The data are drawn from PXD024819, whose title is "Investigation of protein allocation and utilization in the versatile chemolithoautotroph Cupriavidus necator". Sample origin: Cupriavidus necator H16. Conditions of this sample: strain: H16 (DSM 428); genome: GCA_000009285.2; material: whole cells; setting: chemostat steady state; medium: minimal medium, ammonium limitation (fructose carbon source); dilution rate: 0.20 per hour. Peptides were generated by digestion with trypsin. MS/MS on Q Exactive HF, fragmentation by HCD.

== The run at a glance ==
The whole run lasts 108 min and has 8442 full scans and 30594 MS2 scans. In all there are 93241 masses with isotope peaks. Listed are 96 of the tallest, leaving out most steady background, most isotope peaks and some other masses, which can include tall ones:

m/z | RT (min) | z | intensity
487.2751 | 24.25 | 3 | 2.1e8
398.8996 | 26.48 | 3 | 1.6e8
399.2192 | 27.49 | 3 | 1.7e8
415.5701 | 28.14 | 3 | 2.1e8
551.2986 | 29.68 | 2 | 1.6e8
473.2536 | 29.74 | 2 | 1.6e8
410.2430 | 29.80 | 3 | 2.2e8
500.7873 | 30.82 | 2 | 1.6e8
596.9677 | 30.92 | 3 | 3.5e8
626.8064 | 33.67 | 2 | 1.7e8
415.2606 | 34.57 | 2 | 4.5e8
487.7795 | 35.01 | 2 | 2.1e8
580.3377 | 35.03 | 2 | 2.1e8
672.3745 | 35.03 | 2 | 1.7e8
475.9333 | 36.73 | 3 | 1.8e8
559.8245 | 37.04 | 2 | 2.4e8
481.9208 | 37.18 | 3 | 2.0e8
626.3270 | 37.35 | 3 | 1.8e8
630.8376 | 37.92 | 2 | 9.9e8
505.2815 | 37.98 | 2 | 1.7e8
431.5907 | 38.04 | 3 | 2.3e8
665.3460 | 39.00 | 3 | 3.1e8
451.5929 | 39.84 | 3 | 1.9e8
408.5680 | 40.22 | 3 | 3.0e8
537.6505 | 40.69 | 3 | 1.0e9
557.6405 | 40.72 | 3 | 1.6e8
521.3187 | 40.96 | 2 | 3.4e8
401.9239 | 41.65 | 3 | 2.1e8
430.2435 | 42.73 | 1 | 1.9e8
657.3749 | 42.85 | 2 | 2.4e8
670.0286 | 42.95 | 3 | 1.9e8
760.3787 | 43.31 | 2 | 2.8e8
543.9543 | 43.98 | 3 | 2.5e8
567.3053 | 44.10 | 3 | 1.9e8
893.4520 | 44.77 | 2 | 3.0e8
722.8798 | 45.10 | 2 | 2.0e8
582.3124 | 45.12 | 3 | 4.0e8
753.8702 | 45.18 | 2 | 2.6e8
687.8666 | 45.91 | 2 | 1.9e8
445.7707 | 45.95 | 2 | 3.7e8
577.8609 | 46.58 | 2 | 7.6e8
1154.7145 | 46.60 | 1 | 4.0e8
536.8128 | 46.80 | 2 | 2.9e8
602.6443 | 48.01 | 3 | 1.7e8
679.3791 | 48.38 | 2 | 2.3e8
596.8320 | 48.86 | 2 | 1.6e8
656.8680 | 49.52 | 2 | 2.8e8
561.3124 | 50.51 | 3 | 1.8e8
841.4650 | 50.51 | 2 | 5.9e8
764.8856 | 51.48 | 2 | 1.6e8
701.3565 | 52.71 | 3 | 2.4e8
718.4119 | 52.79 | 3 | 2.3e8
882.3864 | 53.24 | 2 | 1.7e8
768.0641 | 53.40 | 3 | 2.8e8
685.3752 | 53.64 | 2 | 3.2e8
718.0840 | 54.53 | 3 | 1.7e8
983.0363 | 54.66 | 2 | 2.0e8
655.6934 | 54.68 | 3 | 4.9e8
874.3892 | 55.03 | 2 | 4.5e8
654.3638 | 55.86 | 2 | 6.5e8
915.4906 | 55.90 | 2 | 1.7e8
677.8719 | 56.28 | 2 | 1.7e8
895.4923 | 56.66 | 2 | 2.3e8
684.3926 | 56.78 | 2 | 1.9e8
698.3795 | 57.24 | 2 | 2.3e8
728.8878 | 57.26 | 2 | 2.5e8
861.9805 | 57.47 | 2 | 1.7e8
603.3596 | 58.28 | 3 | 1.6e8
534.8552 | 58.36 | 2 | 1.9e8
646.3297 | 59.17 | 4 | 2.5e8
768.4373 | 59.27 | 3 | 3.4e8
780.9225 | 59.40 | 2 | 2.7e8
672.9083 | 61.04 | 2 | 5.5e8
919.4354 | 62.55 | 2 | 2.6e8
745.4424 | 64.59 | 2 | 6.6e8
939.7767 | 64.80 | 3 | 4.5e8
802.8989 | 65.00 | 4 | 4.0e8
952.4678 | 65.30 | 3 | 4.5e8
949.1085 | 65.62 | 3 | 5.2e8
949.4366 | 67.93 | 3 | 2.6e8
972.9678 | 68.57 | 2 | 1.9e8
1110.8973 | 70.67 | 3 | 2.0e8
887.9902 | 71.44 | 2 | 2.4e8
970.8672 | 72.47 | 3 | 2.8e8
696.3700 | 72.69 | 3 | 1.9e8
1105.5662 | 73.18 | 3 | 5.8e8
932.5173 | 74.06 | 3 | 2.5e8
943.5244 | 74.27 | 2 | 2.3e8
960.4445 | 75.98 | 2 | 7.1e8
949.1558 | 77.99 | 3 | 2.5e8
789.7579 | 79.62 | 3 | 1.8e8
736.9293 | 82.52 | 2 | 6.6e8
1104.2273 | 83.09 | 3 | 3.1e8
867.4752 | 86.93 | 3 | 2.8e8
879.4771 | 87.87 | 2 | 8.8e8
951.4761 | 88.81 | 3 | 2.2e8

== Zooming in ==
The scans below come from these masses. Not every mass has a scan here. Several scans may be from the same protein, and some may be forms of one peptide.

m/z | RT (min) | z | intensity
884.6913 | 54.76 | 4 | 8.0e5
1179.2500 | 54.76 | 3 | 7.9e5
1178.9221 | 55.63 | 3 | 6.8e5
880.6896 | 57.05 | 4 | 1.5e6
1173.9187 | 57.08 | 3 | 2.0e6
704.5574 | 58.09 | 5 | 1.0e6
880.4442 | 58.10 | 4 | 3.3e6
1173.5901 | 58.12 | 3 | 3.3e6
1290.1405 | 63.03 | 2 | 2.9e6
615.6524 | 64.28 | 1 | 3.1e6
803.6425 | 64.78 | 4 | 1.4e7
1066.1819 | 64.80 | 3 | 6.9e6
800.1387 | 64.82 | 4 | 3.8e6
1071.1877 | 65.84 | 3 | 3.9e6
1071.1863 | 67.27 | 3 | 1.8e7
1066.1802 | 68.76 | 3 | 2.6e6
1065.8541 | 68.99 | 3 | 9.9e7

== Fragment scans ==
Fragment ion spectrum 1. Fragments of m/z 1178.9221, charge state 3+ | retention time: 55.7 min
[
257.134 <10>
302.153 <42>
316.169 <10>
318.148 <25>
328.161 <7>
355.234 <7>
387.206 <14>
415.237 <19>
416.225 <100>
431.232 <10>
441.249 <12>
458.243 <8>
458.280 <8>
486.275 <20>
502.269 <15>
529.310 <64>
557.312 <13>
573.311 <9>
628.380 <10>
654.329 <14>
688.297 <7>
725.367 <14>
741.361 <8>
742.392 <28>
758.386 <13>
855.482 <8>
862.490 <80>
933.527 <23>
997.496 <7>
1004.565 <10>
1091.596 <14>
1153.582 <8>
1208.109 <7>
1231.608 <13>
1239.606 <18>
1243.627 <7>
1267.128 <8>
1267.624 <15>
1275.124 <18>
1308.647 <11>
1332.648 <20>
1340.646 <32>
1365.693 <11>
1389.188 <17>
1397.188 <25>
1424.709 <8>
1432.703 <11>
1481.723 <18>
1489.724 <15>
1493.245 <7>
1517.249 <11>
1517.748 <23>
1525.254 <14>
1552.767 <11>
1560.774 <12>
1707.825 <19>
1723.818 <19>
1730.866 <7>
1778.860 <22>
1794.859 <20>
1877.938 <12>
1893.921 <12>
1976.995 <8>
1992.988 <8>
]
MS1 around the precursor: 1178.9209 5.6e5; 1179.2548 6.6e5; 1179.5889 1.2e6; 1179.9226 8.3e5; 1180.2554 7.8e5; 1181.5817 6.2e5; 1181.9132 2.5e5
Ions assigned: y4 = 416.23, y5 +L = 529.31, y6 +V = 628.38, y8 +PH = 862.49, y9 +A = 933.53, y10 +A = 1004.57, y11 +S = 1091.60, y14 +ENM(ox) = 1481.72, y14^2 = 741.36, y17 +GGQ = 1723.82, y18 +A = 1794.86, y19 +V = 1893.92, y20 +V = 1992.99, y23^2 +AEI = 1153.58, y25^2 +GD = 1239.61, y26^2 +A = 1275.12, y27^2 +M = 1340.65, y28^2 +I = 1397.19, y29^2 +A = 1432.70, y30^2 +N = 1489.72, y31^2 +A = 1525.25, y32^2 +A = 1560.77, b3 +AVM = 302.15, b4 +L = 415.24, b5 +A = 486.28, b6 +A = 557.31, b8 +NA = 742.39, b9 +I = 855.48, y18-64 = 1730.87, y27-64^2 = 1308.65, y31-64^2 = 1493.25, b7-17 = 654.33, b8-17 = 725.37, a5 = 458.28, internal-MLA = 316.17, internal-AANA = 328.16, internal-MLAA = 387.21
Possible sequences:
- AVMLAANAIMAGDAEIVVAGGQENM(ox)SAAPHVLPGSR: 0.99
From: Acetyl-CoA acetyltransferase (phaA, P14611)

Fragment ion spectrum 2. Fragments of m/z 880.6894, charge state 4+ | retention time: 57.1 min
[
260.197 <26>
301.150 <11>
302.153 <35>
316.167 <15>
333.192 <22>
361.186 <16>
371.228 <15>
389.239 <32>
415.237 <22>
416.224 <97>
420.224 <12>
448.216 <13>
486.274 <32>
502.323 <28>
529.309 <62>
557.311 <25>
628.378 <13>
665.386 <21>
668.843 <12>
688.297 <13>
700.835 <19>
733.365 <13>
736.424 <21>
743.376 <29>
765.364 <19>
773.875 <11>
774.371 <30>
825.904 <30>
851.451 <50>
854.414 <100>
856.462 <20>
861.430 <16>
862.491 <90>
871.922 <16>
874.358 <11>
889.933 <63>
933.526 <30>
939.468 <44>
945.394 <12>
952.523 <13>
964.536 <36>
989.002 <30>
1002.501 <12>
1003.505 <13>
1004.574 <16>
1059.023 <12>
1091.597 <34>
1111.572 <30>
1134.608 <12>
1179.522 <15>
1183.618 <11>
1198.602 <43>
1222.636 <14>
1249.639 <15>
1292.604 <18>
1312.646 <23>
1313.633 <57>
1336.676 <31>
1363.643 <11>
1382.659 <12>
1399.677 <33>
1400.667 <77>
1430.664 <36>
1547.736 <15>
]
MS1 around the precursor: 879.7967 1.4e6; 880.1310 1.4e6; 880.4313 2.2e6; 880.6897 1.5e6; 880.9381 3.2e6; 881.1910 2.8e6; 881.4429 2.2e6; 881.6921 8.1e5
Against scan 1, this peptide measures about 15.02 Da lighter. Recurring here: that scan's b5, b6, y4, y5, y6, y8, y9 and y11.
Ions assigned: y4 = 416.22, y5 +L = 529.31, y6 +V = 628.38, y8 +PH = 862.49, y9 +A = 933.53, y11 +SA = 1091.60, y12 +M = 1222.64, y13 +N = 1336.68, y13^2 = 668.84, y14^2 +E = 733.37, y16^2 +GQ = 825.90, y17^2 +G = 854.41, y18^2 +A = 889.93, y19^2 +V = 939.47, y20^2 +V = 989.00, b3 +AVM = 302.15, b4 +L = 415.24, b5 +A = 486.27, b6 +A = 557.31, b8 +N(deam)A = 743.38, b9 +I = 856.46, b15 = 1430.66, internal-MLA = 316.17
Possible sequences:
- AVMLAAN(deam)AIMAGDAEIVVAGGQENMSAAPHVLPGSR: 0.95
From: Acetyl-CoA acetyltransferase (phaA, P14611)

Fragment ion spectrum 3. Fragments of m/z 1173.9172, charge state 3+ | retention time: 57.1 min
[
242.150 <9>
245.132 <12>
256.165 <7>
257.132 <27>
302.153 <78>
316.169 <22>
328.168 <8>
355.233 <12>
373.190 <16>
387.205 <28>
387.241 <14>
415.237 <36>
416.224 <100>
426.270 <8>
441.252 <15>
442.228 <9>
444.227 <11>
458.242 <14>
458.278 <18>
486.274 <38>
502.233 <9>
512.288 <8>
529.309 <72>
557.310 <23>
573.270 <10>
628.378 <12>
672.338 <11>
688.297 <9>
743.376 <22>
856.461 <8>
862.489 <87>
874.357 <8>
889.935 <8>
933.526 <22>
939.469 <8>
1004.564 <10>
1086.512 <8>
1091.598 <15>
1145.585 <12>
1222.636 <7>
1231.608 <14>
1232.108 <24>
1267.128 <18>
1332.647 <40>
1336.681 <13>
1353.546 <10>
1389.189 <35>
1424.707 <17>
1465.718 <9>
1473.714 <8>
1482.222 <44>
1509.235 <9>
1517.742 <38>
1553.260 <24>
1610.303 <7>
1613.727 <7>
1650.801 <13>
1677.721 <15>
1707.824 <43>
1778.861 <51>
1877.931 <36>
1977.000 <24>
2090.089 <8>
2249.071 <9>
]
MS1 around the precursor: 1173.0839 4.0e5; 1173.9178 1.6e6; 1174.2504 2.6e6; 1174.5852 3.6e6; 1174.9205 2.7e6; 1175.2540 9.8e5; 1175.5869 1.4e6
Same neutral mass as scan 2, at another charge and at about the same time. Shared peaks include scan 2's y6, y8, y9, y11, y12, y13, y18^2 and y19^2.
Ions assigned: y4 = 416.22, y5 +L = 529.31, y6 +V = 628.38, y8 +PH = 862.49, y9 +A = 933.53, y10 +A = 1004.56, y11 +S = 1091.60, y12 +M = 1222.64, y13 +N = 1336.68, y14 +E = 1465.72, y16 +GQ = 1650.80, y17 +G = 1707.82, y18 +A = 1778.86, y18^2 = 889.94, y19 +V = 1877.93, y19^2 = 939.47, y20 +V = 1977.00, y21 +I = 2090.09, y23^2 +AE = 1145.59, y25^2 +GD = 1231.61, y26^2 +A = 1267.13, y27^2 +M = 1332.65, y28^2 +I = 1389.19, y29^2 +A = 1424.71, y30^2 +N(deam) = 1482.22, y31^2 +A = 1517.74, y32^2 +A = 1553.26, b3 +AVM = 302.15, b4 +L = 415.24, b5 +A = 486.27, b6 +A = 557.31, b7 +N(deam) = 672.34, b8 +A = 743.38, b9 +I = 856.46, y5-17 = 512.29, y30-17^2 = 1473.71, y31-17^2 = 1509.24, a4 = 387.24, a5 = 458.28, internal-ML = 245.13, internal-LAA = 256.17, internal-MLA = 316.17, internal-IMAG = 373.19, internal-MLAA = 387.21, y25^2 13C = 1232.11
Possible sequences:
- AVMLAAN(deam)AIMAGDAEIVVAGGQENMSAAPHVLPGSR: 0.99
From: Acetyl-CoA acetyltransferase (phaA, P14611)

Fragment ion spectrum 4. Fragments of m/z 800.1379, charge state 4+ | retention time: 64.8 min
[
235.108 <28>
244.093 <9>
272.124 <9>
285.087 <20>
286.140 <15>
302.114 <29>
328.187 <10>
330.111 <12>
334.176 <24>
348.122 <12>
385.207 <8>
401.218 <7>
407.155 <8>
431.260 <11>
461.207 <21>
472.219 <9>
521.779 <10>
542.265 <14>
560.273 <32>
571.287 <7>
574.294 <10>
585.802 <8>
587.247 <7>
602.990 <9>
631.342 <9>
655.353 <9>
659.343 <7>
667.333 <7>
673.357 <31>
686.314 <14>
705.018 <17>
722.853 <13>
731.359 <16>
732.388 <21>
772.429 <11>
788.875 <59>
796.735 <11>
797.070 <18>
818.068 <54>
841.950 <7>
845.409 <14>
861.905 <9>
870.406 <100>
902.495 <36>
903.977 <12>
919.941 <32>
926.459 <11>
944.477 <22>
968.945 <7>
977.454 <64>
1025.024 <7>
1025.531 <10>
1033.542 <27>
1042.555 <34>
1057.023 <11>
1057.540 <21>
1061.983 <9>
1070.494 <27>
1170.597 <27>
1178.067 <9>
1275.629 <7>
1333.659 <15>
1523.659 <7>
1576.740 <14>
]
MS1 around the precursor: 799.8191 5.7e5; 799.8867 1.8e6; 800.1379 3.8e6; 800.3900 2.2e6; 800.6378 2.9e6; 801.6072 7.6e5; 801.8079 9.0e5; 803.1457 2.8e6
Ions assigned: y4 = 431.26, y6 +AE = 631.34, y7 +T = 732.39, y9 +GI = 902.50, y10 +M = 1033.54, y11 +H = 1170.60, y11^2 = 585.80, y12 +Y = 1333.66, y12^2 = 667.33, y13^2 +Q = 731.36, y14 +N(deam) = 1576.74, y14^2 = 788.88, y15^2 +Y = 870.41, y16^2 +V = 919.94, y17^2 +D = 977.45, y18^2 +W = 1070.49, b3 +LVD = 328.19, b5 +TM = 560.27, b6 +I = 673.36, b7 +V = 772.43, b9 +DG = 944.48, y13-17^2 = 722.85, y17-17^2 = 968.95, y18-17^2 = 1061.98, b5-18 = 542.27, b6-18 = 655.35, b9-18 = 926.46, internal-N(deam)Q = 244.09, internal-VDG = 272.12, internal-DGL = 286.14, internal-WD = 302.11, internal-DTM-18 = 330.11, internal-DTM = 348.12, internal-IVDG = 385.21, internal-YN(deam)Q = 407.16, internal-DTMI = 461.21, internal-DGLW = 472.22
Possible sequences:
- LVDTMIVDGLWDVYN(deam)QYHMGITAENVAK as its M+1 isotope: 0.85
From: Acetyl-CoA acetyltransferase (phaA, P14611)

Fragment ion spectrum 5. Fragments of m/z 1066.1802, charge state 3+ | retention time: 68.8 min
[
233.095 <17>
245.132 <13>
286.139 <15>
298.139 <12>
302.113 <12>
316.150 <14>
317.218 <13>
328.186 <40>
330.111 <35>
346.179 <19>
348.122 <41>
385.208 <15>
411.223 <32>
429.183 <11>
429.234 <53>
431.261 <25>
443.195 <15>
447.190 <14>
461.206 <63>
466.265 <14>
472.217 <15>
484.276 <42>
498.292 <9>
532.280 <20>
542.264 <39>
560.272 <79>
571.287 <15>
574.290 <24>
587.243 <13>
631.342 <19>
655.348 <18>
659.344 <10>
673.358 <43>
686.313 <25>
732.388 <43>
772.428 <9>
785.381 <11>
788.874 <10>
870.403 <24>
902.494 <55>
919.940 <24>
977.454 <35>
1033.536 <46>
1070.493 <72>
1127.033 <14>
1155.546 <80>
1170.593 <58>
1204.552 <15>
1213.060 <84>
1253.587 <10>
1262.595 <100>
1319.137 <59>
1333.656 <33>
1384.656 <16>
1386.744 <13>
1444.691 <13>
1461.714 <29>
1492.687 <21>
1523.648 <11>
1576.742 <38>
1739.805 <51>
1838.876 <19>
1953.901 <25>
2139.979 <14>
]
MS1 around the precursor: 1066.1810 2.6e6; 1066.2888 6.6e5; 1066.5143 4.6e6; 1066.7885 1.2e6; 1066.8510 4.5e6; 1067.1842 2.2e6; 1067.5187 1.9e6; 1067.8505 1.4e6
Ions assigned: y3 +VAK = 317.22, y4 +N = 431.26, y6 +AE = 631.34, y7 +T = 732.39, y9 +GI = 902.49, y10 +M = 1033.54, y11 +H = 1170.59, y12 +Y = 1333.66, y13 +Q = 1461.71, y14 +N(deam) = 1576.74, y14^2 = 788.87, y15 +Y = 1739.81, y15^2 = 870.40, y16 +V = 1838.88, y16^2 = 919.94, y17 +D = 1953.90, y17^2 = 977.45, y18 +W = 2139.98, y18^2 = 1070.49, y19^2 +L = 1127.03, y20^2 +G = 1155.55, y21^2 +D = 1213.06, y22^2 +V = 1262.60, y24^2 +MI = 1384.66, y26^2 +DT = 1492.69, b3 +LVD = 328.19, b4 +T = 429.23, b5 +M = 560.27, b6 +I = 673.36, b7 +V = 772.43, y13-17 = 1444.69, y21-17^2 = 1204.55, y22-18^2 = 1253.59, b4-18 = 411.22, b5-18 = 542.26, b6-18 = 655.35, a5 = 532.28, internal-TM = 233.10, internal-MI = 245.13, internal-DGL = 286.14, internal-VDT-18 = 298.14, internal-WD = 302.11, internal-VDT = 316.15, internal-DTM-18 = 330.11, internal-TMI = 346.18, internal-DTM = 348.12, internal-IVDG = 385.21, internal-VDTM = 447.19, internal-DTMI = 461.21, internal-DGLW = 472.22
Possible sequences:
- LVDTMIVDGLWDVYN(deam)QYHMGITAENVAK: 0.50
- LVDTMLVDGLWDVYN(deam)QYHMGITAENVAK: 0.50
I/L variants: identical fragment masses.
From: Acetyl-CoA acetyltransferase (phaA, P14611)

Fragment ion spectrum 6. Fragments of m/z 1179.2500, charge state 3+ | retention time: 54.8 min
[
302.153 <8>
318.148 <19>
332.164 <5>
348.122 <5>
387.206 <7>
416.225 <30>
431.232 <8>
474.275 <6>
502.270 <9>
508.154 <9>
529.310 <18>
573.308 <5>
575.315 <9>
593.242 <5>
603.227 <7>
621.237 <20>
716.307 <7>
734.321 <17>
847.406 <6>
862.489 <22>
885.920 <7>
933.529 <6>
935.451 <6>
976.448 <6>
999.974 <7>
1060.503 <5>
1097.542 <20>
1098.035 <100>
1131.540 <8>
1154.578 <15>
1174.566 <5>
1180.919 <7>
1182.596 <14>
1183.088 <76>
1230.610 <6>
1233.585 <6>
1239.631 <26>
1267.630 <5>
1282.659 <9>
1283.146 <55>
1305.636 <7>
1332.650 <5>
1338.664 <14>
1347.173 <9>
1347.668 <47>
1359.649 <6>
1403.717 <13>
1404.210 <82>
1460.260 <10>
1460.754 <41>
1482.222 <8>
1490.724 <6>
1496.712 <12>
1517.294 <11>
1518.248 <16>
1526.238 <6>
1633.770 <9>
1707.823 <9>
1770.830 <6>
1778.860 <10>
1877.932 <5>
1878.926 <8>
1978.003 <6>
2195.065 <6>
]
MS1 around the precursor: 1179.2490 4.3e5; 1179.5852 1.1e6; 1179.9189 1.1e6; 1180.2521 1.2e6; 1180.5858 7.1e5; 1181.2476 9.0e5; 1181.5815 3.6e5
Against scan 1, this peptide measures about 0.98 Da heavier. Recurring here: scan 1's y4, y5, y8 and y9.
Ions assigned: y4 = 416.23, y5 +L = 529.31, y8 +PHV = 862.49, y9 +A = 933.53, y17 = 1707.82, y18 +A = 1778.86, y19 +V = 1877.93, y27^2 = 1332.65, y30^2 +N(deam)AI = 1482.22, b3 +AVM(ox) = 318.15, b4 +L = 431.23, b5 +A = 502.27, b6 +A = 573.31, y16-17 = 1633.77, a5 = 474.28, y19 13C = 1878.93
Possible sequences:
- AVM(ox)LAAN(deam)AIMAGDAEIVVAGGQENMSAAPHVLPGSR: 0.85
From: Acetyl-CoA acetyltransferase (phaA, P14611)

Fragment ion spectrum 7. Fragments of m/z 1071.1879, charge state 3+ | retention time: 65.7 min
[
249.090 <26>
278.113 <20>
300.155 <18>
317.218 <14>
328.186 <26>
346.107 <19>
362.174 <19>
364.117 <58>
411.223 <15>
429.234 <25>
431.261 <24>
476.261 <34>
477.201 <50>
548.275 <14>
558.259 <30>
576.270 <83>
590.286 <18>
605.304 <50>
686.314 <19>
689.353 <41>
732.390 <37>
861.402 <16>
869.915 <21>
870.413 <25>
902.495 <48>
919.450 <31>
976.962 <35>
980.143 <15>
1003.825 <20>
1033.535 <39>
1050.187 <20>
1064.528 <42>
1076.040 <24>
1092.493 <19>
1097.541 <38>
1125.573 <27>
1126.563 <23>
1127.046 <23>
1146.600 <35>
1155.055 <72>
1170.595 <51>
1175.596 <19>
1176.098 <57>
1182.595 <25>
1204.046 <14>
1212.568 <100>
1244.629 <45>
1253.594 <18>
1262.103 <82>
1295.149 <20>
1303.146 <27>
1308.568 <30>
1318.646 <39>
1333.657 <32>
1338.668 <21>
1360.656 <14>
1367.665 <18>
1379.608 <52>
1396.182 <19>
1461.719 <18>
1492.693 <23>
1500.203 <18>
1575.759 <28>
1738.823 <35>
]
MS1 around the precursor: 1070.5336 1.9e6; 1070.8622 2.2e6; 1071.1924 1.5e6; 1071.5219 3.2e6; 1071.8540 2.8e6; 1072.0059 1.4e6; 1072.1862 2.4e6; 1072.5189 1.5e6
Ions assigned: y3 +VAK = 317.22, y4 +N = 431.26, y7 +TAE = 732.39, y9 +GI = 902.50, y10 +M = 1033.54, y11 +H = 1170.60, y12 +Y = 1333.66, y13 +Q = 1461.72, y14 +N = 1575.76, y15 +Y = 1738.82, y15^2 = 869.92, y16^2 +V = 919.45, y17^2 +D = 976.96, y20^2 +GLW = 1155.06, y21^2 +D = 1212.57, y22^2 +V = 1262.10, y23^2 +I = 1318.65, y26^2 +DTM(ox) = 1500.20, b3 +LVD = 328.19, b4 +T = 429.23, b5 +M(ox) = 576.27, b6 +I = 689.35, y15-17^2 = 861.40, y21-17^2 = 1204.05, y22-17^2 = 1253.59, b4-18 = 411.22, b5-18 = 558.26, a5 = 548.28, internal-TM(ox) = 249.09, internal-YN = 278.11, internal-DTM(ox)-18 = 346.11, internal-TM(ox)I = 362.17, internal-DTM(ox) = 364.12, internal-DTM(ox)I = 477.20, y15^2 13C = 870.41
Possible sequences:
- LVDTM(ox)IVDGLWDVYNQYHMGITAENVAK: 0.50
- LVDTM(ox)LVDGLWDVYNQYHMGITAENVAK: 0.50
I/L variants: identical fragment masses.
From: Acetyl-CoA acetyltransferase (phaA, P14611)

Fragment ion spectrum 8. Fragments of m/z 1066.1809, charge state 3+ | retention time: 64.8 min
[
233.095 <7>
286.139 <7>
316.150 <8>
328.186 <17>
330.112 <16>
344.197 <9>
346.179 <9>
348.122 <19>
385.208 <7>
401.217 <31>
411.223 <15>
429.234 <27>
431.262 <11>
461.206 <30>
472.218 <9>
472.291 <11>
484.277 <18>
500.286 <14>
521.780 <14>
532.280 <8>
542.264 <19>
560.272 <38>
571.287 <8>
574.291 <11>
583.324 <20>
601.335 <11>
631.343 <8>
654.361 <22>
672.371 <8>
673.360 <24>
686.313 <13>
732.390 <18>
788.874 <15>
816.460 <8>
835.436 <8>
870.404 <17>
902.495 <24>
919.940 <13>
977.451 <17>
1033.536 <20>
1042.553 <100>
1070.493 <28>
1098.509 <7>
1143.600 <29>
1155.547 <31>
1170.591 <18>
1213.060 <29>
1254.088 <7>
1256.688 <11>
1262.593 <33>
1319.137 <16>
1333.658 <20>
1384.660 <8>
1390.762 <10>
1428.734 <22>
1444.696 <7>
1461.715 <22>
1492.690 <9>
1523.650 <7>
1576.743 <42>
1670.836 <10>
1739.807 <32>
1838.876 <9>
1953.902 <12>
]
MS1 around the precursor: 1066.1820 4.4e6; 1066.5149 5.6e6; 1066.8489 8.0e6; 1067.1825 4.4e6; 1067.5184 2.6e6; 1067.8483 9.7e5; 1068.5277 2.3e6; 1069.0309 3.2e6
Ions assigned: y4 = 431.26, y6 +AE = 631.34, y7 +T = 732.39, y9 +GI = 902.50, y10 +M = 1033.54, y11 +H = 1170.59, y12 +Y = 1333.66, y13 +Q = 1461.72, y14 +N(deam) = 1576.74, y14^2 = 788.87, y15 +Y = 1739.81, y15^2 = 870.40, y16 +V = 1838.88, y16^2 = 919.94, y17 +D = 1953.90, y17^2 = 977.45, y18^2 +W = 1070.49, y20^2 +GL = 1155.55, y21^2 +D = 1213.06, y22^2 +V = 1262.59, y24^2 +MI = 1384.66, y26^2 +DT = 1492.69, b3 +LVD = 328.19, b4 +T = 429.23, b5 +M = 560.27, b6 +I = 673.36, y13-17 = 1444.70, y22-17^2 = 1254.09, b4-18 = 411.22, b5-18 = 542.26, a5 = 532.28, internal-TM = 233.10, internal-DGL = 286.14, internal-VDT = 316.15, internal-DTM-18 = 330.11, internal-MIV = 344.20, internal-TMI = 346.18, internal-DTM = 348.12, internal-IVDG = 385.21, internal-DTMI = 461.21, internal-DGLW = 472.22
Possible sequences:
- LVDTMIVDGLWDVYN(deam)QYHMGITAENVAK: 0.50
- LVDTMLVDGLWDVYN(deam)QYHMGITAENVAK: 0.50
I/L variants: identical fragment masses.
From: Acetyl-CoA acetyltransferase (phaA, P14611)

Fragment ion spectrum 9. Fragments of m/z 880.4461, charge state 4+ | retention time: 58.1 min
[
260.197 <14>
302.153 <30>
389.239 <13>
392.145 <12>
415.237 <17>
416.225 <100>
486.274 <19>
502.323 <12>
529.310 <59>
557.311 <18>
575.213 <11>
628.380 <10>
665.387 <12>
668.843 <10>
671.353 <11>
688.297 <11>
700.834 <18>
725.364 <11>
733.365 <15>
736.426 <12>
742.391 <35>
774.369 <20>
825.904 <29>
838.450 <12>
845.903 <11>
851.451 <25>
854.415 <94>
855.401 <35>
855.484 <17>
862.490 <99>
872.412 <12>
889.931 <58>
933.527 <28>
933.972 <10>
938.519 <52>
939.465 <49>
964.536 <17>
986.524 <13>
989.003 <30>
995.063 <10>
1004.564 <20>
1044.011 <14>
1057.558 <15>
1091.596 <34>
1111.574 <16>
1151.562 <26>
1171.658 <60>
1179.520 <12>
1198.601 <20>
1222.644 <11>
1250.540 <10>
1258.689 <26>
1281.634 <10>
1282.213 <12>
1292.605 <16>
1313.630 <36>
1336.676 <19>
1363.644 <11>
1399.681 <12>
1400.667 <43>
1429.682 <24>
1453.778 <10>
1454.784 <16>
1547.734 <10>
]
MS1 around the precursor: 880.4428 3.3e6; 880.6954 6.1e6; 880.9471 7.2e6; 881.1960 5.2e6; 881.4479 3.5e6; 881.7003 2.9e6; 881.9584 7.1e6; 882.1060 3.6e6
Compared with scan 2, this peptide measures about 0.97 Da lighter. The peaks in common include that scan's y13, y13^2, y14^2, y16^2, y17^2, y18^2, y19^2 and y20^2. Moved by the same mass: scan 2's b8 to 742.39, b9 to 855.48, b15 to 1429.68.
Ions assigned: y4 = 416.23, y5 +L = 529.31, y6 +V = 628.38, y8 +PH = 862.49, y9 +A = 933.53, y10 +A = 1004.56, y11 +S = 1091.60, y12 +M = 1222.64, y13 +N = 1336.68, y13^2 = 668.84, y14^2 +E = 733.37, y16^2 +GQ = 825.90, y17^2 +G = 854.42, y18^2 +A = 889.93, y19^2 +V = 939.47, y20^2 +V = 989.00, b3 +AVM = 302.15, b4 +L = 415.24, b5 +A = 486.27, b6 +A = 557.31, b7 +N = 671.35, b8 +A = 742.39, b9 +I = 855.48, b10 +M = 986.52, b11 +A = 1057.56, b15 = 1429.68, y17-17^2 = 845.90, b8-17 = 725.36, b9-17 = 838.45
Possible sequences:
- AVMLAANAIMAGDAEIVVAGGQENMSAAPHVLPGSR: 0.99
From: Acetyl-CoA acetyltransferase (phaA, P14611)

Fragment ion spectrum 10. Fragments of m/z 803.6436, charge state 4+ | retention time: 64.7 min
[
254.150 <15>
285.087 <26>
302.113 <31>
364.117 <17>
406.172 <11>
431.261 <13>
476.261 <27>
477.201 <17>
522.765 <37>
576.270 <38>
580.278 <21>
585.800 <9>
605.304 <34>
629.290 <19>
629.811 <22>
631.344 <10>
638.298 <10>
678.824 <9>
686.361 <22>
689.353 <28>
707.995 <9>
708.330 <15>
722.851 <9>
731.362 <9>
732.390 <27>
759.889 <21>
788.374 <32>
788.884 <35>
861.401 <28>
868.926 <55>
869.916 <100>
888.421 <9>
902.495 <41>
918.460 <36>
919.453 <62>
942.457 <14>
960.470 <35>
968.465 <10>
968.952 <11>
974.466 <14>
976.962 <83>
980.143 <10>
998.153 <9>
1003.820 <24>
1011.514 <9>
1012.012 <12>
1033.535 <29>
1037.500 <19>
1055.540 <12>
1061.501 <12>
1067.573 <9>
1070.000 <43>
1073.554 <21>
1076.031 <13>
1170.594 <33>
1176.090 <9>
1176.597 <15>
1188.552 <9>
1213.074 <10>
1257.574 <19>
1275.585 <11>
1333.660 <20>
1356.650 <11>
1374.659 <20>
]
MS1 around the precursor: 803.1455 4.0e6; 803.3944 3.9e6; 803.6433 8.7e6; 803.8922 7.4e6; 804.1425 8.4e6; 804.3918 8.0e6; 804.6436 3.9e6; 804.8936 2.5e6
Ions assigned: y4 = 431.26, y6 +AE = 631.34, y7 +T = 732.39, y9 +GI = 902.50, y10 +M = 1033.54, y11 +H = 1170.59, y11^2 = 585.80, y12 +Y = 1333.66, y13^2 +Q = 731.36, y15^2 +YN = 869.92, y15^3 = 580.28, y16^2 +V = 919.45, y17^2 +D = 976.96, y18^2 +W = 1070.00, b5 = 576.27, b6 +I = 689.35, b9 +VDG = 960.47, b10 +L = 1073.55, b12 +WD = 1374.66, y13-17^2 = 722.85, y15-17^2 = 861.40, b9-18 = 942.46, b10-18 = 1055.54, b12-18 = 1356.65, internal-WD = 302.11, internal-DTM(ox) = 364.12, internal-YNQ = 406.17, internal-DTM(ox)I = 477.20
Possible sequences:
- LVDTM(ox)IVDGLWDVYNQYHMGITAENVAK: 0.50
- LVDTM(ox)LVDGLWDVYNQYHMGITAENVAK: 0.50
I/L variants: identical fragment masses.
From: Acetyl-CoA acetyltransferase (phaA, P14611)
Apparently also in the isolation window: VTAFDSTHTVESVVMSFIVNRPADEPGFR (4+, m/z 802.90): y4 = 476.26, y5 = 605.30, y8 = 888.42, b11 = 1188.55, b12 = 1275.59

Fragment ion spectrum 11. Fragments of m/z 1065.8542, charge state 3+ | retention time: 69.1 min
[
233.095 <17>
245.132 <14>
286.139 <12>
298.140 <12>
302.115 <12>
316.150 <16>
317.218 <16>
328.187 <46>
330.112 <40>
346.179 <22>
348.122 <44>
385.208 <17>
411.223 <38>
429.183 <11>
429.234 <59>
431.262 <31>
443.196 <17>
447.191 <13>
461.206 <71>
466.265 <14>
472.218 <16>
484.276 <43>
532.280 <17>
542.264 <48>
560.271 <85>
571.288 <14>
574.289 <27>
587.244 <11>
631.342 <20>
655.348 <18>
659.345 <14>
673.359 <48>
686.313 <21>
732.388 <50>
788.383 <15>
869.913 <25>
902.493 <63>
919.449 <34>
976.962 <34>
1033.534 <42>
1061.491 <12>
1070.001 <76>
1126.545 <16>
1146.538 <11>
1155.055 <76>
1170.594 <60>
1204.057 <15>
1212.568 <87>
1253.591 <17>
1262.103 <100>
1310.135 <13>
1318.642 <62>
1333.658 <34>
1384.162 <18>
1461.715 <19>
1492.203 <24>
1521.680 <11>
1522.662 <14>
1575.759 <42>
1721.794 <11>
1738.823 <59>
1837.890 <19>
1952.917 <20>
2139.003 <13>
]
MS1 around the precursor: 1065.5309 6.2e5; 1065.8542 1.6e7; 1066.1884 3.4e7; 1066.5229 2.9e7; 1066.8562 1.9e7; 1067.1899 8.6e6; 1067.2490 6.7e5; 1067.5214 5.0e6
Ions assigned: y3 +VAK = 317.22, y4 +N = 431.26, y6 +AE = 631.34, y7 +T = 732.39, y9 +GI = 902.49, y10 +M = 1033.53, y11 +H = 1170.59, y12 +Y = 1333.66, y13 +Q = 1461.72, y14 +N = 1575.76, y14^2 = 788.38, y15 +Y = 1738.82, y15^2 = 869.91, y16 +V = 1837.89, y16^2 = 919.45, y17 +D = 1952.92, y17^2 = 976.96, y18 +W = 2139.00, y18^2 = 1070.00, y19^2 +L = 1126.55, y20^2 +G = 1155.06, y21^2 +D = 1212.57, y22^2 +V = 1262.10, y24^2 +MI = 1384.16, y26^2 +DT = 1492.20, b3 +LVD = 328.19, b4 +T = 429.23, b5 +M = 560.27, b6 +I = 673.36, y15-17 = 1721.79, y18-17^2 = 1061.49, y20-17^2 = 1146.54, y21-17^2 = 1204.06, y22-17^2 = 1253.59, b4-18 = 411.22, b5-18 = 542.26, b6-18 = 655.35, a5 = 532.28, internal-TM = 233.10, internal-MI = 245.13, internal-DGL = 286.14, internal-VDT-18 = 298.14, internal-WD = 302.12, internal-VDT = 316.15, internal-DTM-18 = 330.11, internal-TMI = 346.18, internal-DTM = 348.12, internal-IVDG = 385.21, internal-VDTM = 447.19, internal-DTMI = 461.21, internal-DGLW = 472.22
Possible sequences:
- LVDTMIVDGLWDVYNQYHMGITAENVAK: 0.50
- LVDTMLVDGLWDVYNQYHMGITAENVAK: 0.50
I/L variants: identical fragment masses.
From: Acetyl-CoA acetyltransferase (phaA, P14611)

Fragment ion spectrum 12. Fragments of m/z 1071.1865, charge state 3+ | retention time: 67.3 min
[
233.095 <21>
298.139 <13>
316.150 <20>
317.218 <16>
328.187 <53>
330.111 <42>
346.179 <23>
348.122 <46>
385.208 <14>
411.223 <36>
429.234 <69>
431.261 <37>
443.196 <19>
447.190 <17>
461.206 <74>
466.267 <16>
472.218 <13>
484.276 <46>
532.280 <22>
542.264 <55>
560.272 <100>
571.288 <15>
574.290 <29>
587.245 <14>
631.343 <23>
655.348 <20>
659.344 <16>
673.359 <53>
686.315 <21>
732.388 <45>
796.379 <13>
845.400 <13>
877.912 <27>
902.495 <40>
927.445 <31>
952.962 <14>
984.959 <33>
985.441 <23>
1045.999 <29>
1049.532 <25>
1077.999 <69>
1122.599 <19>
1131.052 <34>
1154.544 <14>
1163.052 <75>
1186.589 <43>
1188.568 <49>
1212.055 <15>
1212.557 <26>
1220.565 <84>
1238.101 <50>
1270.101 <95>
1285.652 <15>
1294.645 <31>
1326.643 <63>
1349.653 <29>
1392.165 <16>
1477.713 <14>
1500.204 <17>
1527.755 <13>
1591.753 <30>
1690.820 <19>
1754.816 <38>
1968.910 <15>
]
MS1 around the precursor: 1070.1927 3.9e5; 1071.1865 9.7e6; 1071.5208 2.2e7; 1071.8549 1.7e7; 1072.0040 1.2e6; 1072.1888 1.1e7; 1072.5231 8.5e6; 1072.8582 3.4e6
Ions assigned: y3 +VAK = 317.22, y4 +N = 431.26, y6 +AE = 631.34, y7 +T = 732.39, y9 +GI = 902.50, y10 +M(ox) = 1049.53, y11 +H = 1186.59, y12 +Y = 1349.65, y13 +Q = 1477.71, y14 +N = 1591.75, y14^2 = 796.38, y15 +Y = 1754.82, y15^2 = 877.91, y16^2 +V = 927.45, y17 +D = 1968.91, y17^2 = 984.96, y18^2 +W = 1078.00, y20^2 +GL = 1163.05, y21^2 +D = 1220.57, y22^2 +V = 1270.10, y24^2 +MI = 1392.17, y26^2 +DT = 1500.20, b3 +LVD = 328.19, b4 +T = 429.23, b5 +M = 560.27, b6 +I = 673.36, y12-64 = 1285.65, y14-64 = 1527.76, y15-64 = 1690.82, y17-64^2 = 952.96, y18-64^2 = 1046.00, y20-64^2 = 1131.05, y20-17^2 = 1154.54, y21-64^2 = 1188.57, y21-17^2 = 1212.06, y22-64^2 = 1238.10, b4-18 = 411.22, b5-18 = 542.26, b6-18 = 655.35, a5 = 532.28, internal-TM = 233.10, internal-VDT-18 = 298.14, internal-VDT = 316.15, internal-DTM-18 = 330.11, internal-TMI = 346.18, internal-DTM = 348.12, internal-IVDG = 385.21, internal-VDTM = 447.19, internal-DTMI = 461.21, internal-DGLW = 472.22, y21-17^2 13C = 1212.56
Possible sequences:
- LVDTMIVDGLWDVYNQYHM(ox)GITAENVAK: 0.50
- LVDTMLVDGLWDVYNQYHM(ox)GITAENVAK: 0.50
I/L variants: identical fragment masses.
From: Acetyl-CoA acetyltransferase (phaA, P14611)

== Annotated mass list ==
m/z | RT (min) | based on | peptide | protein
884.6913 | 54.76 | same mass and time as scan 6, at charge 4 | AVM(ox)LAAN(deam)AIMAGDAEIVVAGGQENMSAAPHVLPGSR | phaA
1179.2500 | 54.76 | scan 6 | AVM(ox)LAAN(deam)AIMAGDAEIVVAGGQENMSAAPHVLPGSR | phaA
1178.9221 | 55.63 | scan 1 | AVMLAANAIMAGDAEIVVAGGQENM(ox)SAAPHVLPGSR | phaA
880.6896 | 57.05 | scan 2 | AVMLAAN(deam)AIMAGDAEIVVAGGQENMSAAPHVLPGSR | phaA
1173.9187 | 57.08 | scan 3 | AVMLAAN(deam)AIMAGDAEIVVAGGQENMSAAPHVLPGSR | phaA
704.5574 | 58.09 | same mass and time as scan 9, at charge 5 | AVMLAANAIMAGDAEIVVAGGQENMSAAPHVLPGSR | phaA
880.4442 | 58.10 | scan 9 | AVMLAANAIMAGDAEIVVAGGQENMSAAPHVLPGSR | phaA
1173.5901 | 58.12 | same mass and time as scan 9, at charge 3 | AVMLAANAIMAGDAEIVVAGGQENMSAAPHVLPGSR | phaA
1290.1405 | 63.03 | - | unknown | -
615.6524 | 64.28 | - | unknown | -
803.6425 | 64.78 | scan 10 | LVDTM(ox)IVDGLWDVYNQYHMGITAENVAK (I or L uncertain) | phaA
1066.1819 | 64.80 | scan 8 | LVDTMIVDGLWDVYN(deam)QYHMGITAENVAK (I or L uncertain) | phaA
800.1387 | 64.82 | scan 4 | LVDTMIVDGLWDVYN(deam)QYHMGITAENVAK as its M+1 isotope | phaA
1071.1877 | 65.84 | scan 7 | LVDTM(ox)IVDGLWDVYNQYHMGITAENVAK (I or L uncertain) | phaA
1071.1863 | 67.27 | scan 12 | LVDTMIVDGLWDVYNQYHM(ox)GITAENVAK (I or L uncertain) | phaA
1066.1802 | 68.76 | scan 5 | LVDTMIVDGLWDVYN(deam)QYHMGITAENVAK (I or L uncertain) | phaA
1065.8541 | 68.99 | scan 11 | LVDTMIVDGLWDVYNQYHMGITAENVAK (I or L uncertain) | phaA

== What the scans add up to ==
- Scans 1, 2, 3, 4, 5, 6, 7, 8, 9, 10, 11 and 12: 2 peptides of Acetyl-CoA acetyltransferase (phaA, P14611). These scans cover residues 94-129 and 139-166 of its 393 residues.